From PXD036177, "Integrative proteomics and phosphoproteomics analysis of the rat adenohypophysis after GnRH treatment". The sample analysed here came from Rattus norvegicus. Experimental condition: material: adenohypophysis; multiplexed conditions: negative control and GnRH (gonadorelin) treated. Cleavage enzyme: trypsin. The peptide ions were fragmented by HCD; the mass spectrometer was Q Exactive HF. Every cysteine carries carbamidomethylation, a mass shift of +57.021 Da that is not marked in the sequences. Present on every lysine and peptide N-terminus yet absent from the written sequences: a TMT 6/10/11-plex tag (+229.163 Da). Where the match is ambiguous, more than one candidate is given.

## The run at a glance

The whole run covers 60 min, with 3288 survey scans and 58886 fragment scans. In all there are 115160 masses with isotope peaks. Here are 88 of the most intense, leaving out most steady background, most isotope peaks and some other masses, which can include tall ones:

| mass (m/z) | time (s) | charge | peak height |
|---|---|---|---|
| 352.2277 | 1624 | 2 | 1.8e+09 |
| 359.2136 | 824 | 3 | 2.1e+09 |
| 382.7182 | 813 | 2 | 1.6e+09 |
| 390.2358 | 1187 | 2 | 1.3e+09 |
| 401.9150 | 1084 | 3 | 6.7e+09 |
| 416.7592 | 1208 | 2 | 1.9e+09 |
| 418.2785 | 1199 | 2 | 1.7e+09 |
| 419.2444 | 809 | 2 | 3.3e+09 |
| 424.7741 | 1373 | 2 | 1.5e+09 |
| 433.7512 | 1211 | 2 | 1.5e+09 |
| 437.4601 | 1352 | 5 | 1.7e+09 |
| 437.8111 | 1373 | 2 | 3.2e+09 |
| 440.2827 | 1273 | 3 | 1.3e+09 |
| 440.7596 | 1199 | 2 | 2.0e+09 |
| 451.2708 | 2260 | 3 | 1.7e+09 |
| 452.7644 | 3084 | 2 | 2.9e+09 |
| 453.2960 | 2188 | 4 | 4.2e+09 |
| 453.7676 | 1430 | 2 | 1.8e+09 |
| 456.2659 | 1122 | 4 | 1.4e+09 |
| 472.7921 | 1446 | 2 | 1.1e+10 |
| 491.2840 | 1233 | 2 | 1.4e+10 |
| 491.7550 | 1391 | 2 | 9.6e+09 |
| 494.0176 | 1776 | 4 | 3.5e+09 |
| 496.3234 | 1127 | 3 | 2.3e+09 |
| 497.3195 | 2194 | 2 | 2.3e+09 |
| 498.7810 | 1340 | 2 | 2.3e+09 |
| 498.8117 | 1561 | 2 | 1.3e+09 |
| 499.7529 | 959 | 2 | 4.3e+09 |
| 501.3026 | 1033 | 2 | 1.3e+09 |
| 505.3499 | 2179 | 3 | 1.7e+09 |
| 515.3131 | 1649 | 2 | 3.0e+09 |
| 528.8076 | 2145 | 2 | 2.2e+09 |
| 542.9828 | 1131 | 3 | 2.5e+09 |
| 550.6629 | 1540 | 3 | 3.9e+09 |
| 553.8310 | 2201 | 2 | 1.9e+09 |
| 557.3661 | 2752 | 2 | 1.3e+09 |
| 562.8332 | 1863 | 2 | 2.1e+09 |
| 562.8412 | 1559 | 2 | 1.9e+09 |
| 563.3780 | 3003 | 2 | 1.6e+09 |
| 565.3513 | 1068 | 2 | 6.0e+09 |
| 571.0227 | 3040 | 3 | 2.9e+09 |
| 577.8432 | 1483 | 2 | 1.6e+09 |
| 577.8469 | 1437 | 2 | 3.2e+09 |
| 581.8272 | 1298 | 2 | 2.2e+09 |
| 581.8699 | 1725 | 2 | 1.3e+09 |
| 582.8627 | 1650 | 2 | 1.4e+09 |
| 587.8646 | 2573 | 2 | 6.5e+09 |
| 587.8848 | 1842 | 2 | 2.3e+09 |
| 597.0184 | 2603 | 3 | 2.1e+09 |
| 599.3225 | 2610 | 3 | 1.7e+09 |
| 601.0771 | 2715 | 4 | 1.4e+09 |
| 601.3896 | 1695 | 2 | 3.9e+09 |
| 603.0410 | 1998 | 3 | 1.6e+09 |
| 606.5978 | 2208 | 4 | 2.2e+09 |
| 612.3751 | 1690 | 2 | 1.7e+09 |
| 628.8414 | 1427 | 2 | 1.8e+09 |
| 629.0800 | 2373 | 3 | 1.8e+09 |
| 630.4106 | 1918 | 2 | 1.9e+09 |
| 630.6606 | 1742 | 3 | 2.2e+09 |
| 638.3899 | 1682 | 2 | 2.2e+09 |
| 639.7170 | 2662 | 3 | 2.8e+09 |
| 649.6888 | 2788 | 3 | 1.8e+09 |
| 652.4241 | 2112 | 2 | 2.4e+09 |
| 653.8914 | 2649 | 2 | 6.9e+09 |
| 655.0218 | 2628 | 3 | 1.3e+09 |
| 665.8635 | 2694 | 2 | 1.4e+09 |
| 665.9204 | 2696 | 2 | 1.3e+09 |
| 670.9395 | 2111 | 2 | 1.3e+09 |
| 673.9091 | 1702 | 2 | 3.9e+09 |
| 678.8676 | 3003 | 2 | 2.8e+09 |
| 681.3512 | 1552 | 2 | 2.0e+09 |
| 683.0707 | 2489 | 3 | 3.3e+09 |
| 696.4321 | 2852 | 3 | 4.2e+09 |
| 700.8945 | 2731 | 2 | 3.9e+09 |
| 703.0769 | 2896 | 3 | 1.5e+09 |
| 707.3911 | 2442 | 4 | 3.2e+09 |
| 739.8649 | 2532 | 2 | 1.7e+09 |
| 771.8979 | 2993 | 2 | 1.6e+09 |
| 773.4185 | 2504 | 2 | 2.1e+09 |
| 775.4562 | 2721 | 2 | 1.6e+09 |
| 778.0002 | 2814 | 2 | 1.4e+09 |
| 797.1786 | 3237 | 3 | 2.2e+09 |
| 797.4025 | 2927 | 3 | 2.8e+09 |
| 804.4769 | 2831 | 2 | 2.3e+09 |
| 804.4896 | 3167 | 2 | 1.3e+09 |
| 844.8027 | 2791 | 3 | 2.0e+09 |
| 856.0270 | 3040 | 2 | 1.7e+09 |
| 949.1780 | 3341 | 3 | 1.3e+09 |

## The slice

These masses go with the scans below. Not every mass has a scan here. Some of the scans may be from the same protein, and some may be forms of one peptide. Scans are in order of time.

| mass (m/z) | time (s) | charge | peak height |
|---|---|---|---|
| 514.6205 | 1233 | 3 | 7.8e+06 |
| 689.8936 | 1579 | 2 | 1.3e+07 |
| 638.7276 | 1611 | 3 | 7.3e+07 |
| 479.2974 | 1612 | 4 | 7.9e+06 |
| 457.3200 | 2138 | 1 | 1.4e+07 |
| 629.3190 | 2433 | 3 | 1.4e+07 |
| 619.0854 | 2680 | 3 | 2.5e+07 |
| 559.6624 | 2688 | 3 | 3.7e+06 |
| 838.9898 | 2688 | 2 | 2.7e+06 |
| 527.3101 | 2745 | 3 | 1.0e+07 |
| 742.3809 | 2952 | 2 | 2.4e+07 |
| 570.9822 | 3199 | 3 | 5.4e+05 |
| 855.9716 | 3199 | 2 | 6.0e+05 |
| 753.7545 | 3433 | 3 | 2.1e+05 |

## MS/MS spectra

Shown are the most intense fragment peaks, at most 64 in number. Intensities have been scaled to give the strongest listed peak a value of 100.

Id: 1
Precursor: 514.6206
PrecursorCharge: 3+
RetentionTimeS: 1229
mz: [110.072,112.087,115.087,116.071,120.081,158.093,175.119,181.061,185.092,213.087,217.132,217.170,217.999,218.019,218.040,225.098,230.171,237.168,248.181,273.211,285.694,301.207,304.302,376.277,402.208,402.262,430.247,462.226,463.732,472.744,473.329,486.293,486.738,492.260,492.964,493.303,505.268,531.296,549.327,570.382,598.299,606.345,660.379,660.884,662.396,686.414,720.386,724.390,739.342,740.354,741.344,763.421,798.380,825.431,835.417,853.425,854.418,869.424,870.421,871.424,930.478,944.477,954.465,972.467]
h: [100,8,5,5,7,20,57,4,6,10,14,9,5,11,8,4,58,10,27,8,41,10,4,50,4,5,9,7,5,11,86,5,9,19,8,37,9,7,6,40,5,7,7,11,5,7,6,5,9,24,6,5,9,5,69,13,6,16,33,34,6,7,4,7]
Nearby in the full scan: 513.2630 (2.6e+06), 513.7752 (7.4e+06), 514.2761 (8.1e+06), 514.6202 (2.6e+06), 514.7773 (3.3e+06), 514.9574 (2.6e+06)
Peaks accounted for: -
Likeliest peptide: none found

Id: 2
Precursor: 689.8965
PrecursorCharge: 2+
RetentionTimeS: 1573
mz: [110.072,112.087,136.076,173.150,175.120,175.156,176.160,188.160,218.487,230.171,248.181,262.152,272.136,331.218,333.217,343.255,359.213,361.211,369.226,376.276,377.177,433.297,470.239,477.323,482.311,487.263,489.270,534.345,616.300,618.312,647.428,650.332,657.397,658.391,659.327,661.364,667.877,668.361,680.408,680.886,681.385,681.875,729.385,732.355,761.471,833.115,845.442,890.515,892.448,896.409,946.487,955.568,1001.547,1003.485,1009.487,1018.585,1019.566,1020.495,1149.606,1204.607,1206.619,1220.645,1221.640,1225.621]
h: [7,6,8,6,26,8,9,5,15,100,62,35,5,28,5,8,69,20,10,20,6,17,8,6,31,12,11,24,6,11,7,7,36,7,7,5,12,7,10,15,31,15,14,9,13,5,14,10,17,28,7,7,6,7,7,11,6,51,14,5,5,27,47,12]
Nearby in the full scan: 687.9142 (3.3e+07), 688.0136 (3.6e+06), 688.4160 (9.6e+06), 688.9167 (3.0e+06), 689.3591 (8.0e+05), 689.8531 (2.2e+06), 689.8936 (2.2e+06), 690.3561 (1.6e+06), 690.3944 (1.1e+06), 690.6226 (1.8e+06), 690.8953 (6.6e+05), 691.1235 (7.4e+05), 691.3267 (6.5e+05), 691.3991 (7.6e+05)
Peaks accounted for:
mz,ion
230.171,cleaved tag
681.385,prec-NH3++
534.345,y3+
361.211,b1+
376.276,y1+
433.297,y2+
680.886,prec-H2O++
845.442,b5+
761.471,y5+
489.270,b2+
618.312,b3+
890.515,y6+
732.355,b4+
647.428,y4+
946.487,b6+
1001.547,y7-NH3+
333.217,a1+
Likeliest peptide: MQENITGK (firm)
Protein: Ribosomal L1 domain-containing protein 1 (Rsl1d1, A0A0G2JY68)

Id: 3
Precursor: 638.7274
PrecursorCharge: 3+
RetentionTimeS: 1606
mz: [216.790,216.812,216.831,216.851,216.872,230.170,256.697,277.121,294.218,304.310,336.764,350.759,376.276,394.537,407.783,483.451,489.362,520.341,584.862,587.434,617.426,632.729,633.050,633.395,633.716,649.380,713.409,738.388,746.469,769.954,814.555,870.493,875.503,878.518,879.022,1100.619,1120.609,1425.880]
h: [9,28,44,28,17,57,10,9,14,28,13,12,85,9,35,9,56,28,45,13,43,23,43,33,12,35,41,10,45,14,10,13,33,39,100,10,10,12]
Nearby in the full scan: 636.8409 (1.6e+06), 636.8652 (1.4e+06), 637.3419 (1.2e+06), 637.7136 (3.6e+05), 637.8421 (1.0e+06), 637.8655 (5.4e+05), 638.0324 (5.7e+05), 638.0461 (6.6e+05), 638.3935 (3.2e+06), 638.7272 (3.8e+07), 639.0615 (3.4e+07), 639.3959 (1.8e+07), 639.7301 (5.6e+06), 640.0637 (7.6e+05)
Peaks accounted for:
mz,ion
376.276,y1+
230.170,cleaved tag
489.362,y2+
584.862,b7++
746.469,y4+
617.426,y3+
633.050,prec-NH3+++
713.409,b9++
407.783,b4++
649.380,b8++
875.503,y5+
520.341,b6++
632.729,prec-H2O+++
294.218,b1++
769.954,b10++
587.434,b1+
350.759,b2++
814.555,b4+
1100.619,y7+
Likeliest peptide: KLGGPQEEQIK (firm)
Protein: Transaldolase (Taldo1, Q9EQS0)

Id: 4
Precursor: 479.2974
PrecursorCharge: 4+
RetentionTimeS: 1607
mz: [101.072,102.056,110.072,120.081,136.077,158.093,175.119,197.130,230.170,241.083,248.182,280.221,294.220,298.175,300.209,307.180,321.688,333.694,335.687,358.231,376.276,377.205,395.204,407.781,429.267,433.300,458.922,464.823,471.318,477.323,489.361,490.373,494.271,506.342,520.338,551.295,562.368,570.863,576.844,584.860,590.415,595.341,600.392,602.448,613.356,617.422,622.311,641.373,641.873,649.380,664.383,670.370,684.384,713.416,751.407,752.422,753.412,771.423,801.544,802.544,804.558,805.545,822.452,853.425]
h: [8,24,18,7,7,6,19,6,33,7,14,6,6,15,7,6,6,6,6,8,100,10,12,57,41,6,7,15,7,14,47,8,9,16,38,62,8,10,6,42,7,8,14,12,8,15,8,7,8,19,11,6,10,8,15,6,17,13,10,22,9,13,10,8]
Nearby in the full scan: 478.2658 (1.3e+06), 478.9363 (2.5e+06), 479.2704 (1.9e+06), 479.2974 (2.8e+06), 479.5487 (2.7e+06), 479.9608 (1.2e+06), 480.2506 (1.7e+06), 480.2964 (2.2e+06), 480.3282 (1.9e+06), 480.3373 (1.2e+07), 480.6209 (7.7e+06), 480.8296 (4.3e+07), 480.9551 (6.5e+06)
The same neutral mass as scan 3, in a different charge state and at about the same time. Recurring here: scan 3's b4++, b6++, b7++, b8++, b9++, y1+, y2+ and y3+.
Peaks accounted for:
mz,ion
376.276,y1+
407.781,b4++
489.361,y2+
584.860,b7++
520.338,b6++
230.170,cleaved tag
102.056,imm E
649.380,b8++
617.422,y3+
600.392,y3-NH3+
664.383,y10++
101.072,imm Q
713.416,b9++
294.220,b1++
Likeliest peptide: KLGGPQEEQIK (firm)
Protein: Transaldolase (Taldo1, Q9EQS0)

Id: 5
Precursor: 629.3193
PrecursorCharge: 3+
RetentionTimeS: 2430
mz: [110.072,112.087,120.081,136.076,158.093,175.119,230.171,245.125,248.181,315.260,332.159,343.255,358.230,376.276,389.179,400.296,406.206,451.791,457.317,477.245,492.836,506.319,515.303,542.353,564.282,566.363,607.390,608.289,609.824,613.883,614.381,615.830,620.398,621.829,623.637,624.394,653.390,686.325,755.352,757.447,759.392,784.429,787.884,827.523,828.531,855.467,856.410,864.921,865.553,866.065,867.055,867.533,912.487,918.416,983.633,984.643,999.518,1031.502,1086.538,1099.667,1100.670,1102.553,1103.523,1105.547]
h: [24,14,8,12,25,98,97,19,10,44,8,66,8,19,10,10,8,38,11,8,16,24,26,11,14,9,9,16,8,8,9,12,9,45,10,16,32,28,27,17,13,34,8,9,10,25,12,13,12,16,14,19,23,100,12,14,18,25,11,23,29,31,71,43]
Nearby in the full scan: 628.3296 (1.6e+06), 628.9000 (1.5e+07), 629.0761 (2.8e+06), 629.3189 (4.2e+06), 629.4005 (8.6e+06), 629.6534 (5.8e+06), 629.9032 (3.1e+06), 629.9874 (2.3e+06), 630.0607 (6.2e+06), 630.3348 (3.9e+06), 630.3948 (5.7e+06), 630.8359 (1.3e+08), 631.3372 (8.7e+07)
Peaks accounted for:
mz,ion
175.119,y1+
230.171,cleaved tag
343.255,b1+
315.260,a1+
686.325,y12++
515.303,b3+
158.093,y1-NH3+
110.072,imm H
112.087,imm R-NH3
759.392,y7+
136.076,imm Y
856.410,b14++
623.637,prec-NH3+++
120.081,imm F
Likeliest peptide: LGDVYVNDAFGTAHR, carrying a sodium ion in place of a proton (+21.982 Da) at an undetermined site (speculative)
Protein: Phosphoglycerate kinase 1 (Pgk1, P16617), if the peptide is right

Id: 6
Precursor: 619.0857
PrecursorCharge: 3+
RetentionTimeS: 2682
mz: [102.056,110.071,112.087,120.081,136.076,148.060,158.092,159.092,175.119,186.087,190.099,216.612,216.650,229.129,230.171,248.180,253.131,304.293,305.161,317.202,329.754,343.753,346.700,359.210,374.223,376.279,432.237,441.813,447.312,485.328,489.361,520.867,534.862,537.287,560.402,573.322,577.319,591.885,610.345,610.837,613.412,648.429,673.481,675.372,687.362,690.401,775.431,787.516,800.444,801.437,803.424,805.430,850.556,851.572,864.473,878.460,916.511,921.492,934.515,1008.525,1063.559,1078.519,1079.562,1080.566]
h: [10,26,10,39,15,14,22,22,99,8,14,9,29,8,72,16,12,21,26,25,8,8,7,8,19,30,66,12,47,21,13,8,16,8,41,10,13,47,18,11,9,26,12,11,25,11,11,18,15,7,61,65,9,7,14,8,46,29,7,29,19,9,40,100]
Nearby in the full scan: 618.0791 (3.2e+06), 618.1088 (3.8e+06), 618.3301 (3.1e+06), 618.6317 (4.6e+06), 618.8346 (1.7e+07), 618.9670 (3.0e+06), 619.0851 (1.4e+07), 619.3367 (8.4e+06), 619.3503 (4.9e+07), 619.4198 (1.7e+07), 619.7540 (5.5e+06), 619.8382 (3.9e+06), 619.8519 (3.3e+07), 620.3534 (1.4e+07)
Peaks accounted for:
mz,ion
230.171,cleaved tag
447.312,y2+
591.885,b7++
560.402,y3+
376.279,y1+
648.429,b8++
485.328,b5++
787.516,y5+
534.862,b6++
441.813,b4++
673.481,y4+
613.412,prec-NH3+++
343.753,b2++
Likeliest peptide: KVPVSVNLLAK (firm)
Protein: Ribosomal L1 domain-containing protein 1 (Rsl1d1, A0A0G2JY68)
Likely interfering peptide: EAFIDWAR [z=2] - y1+ 175.119, y3+ 432.237, b3+ 577.319, b4+ 690.401, b5+ 805.430

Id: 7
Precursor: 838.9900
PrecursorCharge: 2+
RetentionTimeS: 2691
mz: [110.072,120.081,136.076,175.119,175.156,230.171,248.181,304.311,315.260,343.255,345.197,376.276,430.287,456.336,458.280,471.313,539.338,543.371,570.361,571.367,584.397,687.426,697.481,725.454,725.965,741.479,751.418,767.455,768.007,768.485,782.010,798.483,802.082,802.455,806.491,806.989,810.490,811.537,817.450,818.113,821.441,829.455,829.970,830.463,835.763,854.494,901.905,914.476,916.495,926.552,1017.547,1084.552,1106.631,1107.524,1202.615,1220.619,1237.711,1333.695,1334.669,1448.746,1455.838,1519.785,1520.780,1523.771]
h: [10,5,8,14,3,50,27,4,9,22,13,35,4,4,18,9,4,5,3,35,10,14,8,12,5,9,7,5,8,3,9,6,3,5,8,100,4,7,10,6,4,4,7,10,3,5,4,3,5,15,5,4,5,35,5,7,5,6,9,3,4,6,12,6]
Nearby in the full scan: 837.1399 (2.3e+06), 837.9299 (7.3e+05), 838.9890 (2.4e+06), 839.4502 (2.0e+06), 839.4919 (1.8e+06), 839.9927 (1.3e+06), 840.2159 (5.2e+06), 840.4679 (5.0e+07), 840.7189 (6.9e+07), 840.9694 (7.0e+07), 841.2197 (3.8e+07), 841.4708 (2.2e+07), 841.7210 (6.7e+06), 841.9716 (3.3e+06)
Peaks accounted for:
mz,ion
806.989,prec-CH4SO++
230.171,cleaved tag
376.276,y1+
343.255,b1+
926.552,b6+
687.426,y4-CH4SO+
584.397,b3+
315.260,a1+
471.313,b2+
697.481,b4+
751.418,y4+
802.455,y5-CH4SO+
916.495,y6-CH4SO+
Likeliest peptide: IQLINN(deam)M(ox)LDK (good)
Protein: Phosphoglycerate kinase 1 (Pgk1, P16617)

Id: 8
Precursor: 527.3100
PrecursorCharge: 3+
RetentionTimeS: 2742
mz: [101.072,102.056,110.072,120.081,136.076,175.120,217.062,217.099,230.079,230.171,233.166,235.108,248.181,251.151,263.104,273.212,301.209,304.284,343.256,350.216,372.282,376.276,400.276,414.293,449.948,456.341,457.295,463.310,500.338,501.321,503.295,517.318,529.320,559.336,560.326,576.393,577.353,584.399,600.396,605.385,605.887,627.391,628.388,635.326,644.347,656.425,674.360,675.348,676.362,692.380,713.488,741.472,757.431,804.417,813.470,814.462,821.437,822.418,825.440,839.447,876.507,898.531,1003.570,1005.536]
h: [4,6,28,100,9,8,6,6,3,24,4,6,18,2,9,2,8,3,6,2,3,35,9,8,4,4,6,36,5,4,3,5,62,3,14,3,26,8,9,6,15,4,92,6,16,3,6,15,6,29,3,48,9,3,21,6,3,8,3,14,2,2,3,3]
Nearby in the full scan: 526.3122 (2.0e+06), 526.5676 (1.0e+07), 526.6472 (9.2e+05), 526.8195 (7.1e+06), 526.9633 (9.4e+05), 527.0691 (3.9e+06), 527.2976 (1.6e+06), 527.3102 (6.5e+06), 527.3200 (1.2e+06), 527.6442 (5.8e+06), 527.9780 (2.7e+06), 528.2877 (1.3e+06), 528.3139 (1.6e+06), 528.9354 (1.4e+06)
Peaks accounted for:
mz,ion
120.081,imm F
628.388,b4+
529.320,b3+
741.472,b5+
463.310,y2+
376.276,y1+
692.380,y4+
577.353,y3+
230.171,cleaved tag
675.348,y4-NH3+
839.447,y5+
560.326,y3-NH3+
400.276,b2+
600.396,a4+
263.104,int. FD
301.209,b1+
822.418,y5-NH3+
235.108,int. FD-CO
102.056,imm E
501.321,a3+
1003.570,b7+
559.336,y3-H2O+
230.079,int. DN
372.282,a2+
821.437,y5-H2O+
273.212,a1+
Likeliest peptide: AVEVLFDNSK (firm)
Protein: Ribosomal L1 domain-containing protein 1 (Rsl1d1, A0A0G2JY68)

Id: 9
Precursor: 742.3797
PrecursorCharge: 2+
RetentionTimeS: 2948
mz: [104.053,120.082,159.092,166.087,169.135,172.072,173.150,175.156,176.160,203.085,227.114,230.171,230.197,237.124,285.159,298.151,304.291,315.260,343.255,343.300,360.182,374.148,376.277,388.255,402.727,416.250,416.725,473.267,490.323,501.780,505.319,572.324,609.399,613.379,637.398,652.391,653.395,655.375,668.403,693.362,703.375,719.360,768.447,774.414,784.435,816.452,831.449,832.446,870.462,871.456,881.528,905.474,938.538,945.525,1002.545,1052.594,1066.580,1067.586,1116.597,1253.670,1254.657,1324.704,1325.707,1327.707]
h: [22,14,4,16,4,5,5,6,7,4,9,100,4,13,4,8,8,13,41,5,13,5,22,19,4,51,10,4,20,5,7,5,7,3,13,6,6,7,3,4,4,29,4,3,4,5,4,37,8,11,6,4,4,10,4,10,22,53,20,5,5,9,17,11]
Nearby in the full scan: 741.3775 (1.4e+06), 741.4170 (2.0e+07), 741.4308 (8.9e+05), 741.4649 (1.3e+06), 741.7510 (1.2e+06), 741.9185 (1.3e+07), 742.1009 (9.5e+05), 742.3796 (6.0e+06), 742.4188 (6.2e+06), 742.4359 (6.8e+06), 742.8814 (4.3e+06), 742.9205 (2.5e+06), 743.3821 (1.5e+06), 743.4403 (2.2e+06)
Peaks accounted for:
mz,ion
230.171,cleaved tag
832.446,b5+
719.360,b4+
104.053,imm M
1116.597,b9+
166.087,y1+
120.082,imm F
237.124,y2+
945.525,b6+
1052.594,b9-CH4SO+
881.528,b6-CH4SO+
572.324,b3+
172.072,int. GGG
1002.545,b7+
768.447,b5-CH4SO+
285.159,int. IGGG
Likeliest peptide: VNEM(ox)IIGGGMAF (firm)
Protein: Phosphoglycerate kinase 1 (Pgk1, P16617)

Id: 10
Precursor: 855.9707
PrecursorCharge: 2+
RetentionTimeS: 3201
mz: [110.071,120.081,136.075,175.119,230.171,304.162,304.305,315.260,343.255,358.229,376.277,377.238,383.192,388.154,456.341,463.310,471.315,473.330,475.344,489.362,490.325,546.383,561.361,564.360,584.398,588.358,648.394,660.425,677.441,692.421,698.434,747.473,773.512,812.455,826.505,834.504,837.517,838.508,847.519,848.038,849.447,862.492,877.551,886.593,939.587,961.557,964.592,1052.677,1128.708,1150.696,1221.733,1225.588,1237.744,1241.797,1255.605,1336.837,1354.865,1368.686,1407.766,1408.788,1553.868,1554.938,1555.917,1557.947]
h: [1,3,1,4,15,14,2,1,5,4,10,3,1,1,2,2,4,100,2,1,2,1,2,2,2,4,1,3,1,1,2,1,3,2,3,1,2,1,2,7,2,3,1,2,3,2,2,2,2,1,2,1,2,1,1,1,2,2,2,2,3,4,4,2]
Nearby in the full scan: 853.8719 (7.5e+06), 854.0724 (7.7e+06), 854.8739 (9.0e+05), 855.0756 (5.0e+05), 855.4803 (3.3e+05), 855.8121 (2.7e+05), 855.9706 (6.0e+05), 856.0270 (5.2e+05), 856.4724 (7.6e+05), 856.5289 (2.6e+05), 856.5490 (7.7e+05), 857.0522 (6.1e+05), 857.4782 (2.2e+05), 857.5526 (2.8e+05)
Peaks accounted for:
mz,ion
230.171,cleaved tag
304.162,y2+
343.255,b1+
175.119,y1+
120.081,imm F
862.492,b6+
849.447,y7+
1407.766,b11+
1368.686,y12+
456.341,b2+
961.557,b7+
1255.605,y11+
315.260,a1+
747.473,b5+
Likeliest peptide: LLGSFDVFIADER (firm)
Protein: Ribosomal L1 domain-containing protein 1 (Rsl1d1, A0A0G2JY68)
Likely interfering peptide: QLLNQILNAVK [z=2] - y1+ 376.277, b2+ 471.315, y2+ 475.344, y3+ 546.383, b3+ 584.398, y4+ 660.425, y5+ 773.512, b5+ 826.505, y6+ 886.593, b6+ 939.587, b9+ 1237.744, y10+ 1354.865

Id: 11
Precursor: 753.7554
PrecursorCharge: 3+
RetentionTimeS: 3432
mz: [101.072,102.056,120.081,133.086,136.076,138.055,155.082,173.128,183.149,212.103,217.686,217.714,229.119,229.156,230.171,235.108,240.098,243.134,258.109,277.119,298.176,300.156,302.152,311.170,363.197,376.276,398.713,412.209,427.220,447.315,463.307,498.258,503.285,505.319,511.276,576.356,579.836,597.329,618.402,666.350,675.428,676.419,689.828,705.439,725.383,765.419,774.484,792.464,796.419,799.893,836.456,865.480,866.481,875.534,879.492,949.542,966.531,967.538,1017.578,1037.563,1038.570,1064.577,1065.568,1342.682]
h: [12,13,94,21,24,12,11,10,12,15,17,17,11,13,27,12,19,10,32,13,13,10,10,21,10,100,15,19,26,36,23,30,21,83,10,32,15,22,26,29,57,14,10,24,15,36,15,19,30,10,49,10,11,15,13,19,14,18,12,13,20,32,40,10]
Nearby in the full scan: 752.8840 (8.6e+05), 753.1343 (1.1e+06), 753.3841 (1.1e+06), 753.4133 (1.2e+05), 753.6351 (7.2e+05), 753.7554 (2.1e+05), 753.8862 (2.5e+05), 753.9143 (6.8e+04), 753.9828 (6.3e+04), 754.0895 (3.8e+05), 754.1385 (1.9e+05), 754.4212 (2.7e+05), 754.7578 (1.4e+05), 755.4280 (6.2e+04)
Peaks accounted for: -
Likeliest peptide: no reliable match
A peptide near this m/z would explain some peaks: LCYVALDFEQEMATAASSSSLEK [z=4] - y1+ 376.276, b2+ 503.285, y2+ 505.319, y3+ 618.402, b3+ 666.350, y4+ 705.439, b4+ 765.419, y5+ 792.464, b5+ 836.456, y6+ 879.492, b6+ 949.542, y7+ 966.531, y8+ 1037.563

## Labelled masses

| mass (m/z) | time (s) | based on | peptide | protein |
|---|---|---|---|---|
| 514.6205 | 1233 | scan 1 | unknown | - |
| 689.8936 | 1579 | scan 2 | MQENITGK | Rsl1d1 |
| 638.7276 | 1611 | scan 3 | KLGGPQEEQIK | Taldo1 |
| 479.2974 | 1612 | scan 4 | KLGGPQEEQIK | Taldo1 |
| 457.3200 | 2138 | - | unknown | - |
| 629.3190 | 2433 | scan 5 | LGDVYVNDAFGTAHR with a sodium ion in place of a proton (+21.982 Da) (unlocalised) (only a guess) | Pgk1, if the peptide is right |
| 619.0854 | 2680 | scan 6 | KVPVSVNLLAK | Rsl1d1 |
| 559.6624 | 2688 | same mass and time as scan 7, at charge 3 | IQLINN(deam)M(ox)LDK | Pgk1 |
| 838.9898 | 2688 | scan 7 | IQLINN(deam)M(ox)LDK | Pgk1 |
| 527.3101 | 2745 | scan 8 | AVEVLFDNSK | Rsl1d1 |
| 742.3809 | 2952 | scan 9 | VNEM(ox)IIGGGMAF | Pgk1 |
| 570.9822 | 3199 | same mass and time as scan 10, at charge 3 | LLGSFDVFIADER | Rsl1d1 |
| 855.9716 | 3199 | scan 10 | LLGSFDVFIADER | Rsl1d1 |
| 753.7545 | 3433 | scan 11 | unknown | - |

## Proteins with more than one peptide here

- Scans 2, 6, 8 and 10: 4 peptides of Ribosomal L1 domain-containing protein 1 (Rsl1d1, A0A0G2JY68). These scans cover residues 44-53, 151-163, 181-191 and 373-380 of its 458 residues.
- Scans 7 and 9: 2 peptides of Phosphoglycerate kinase 1 (Pgk1, P16617). These scans cover residues 221-242 of its 417 residues. Scan 5 may belong here too.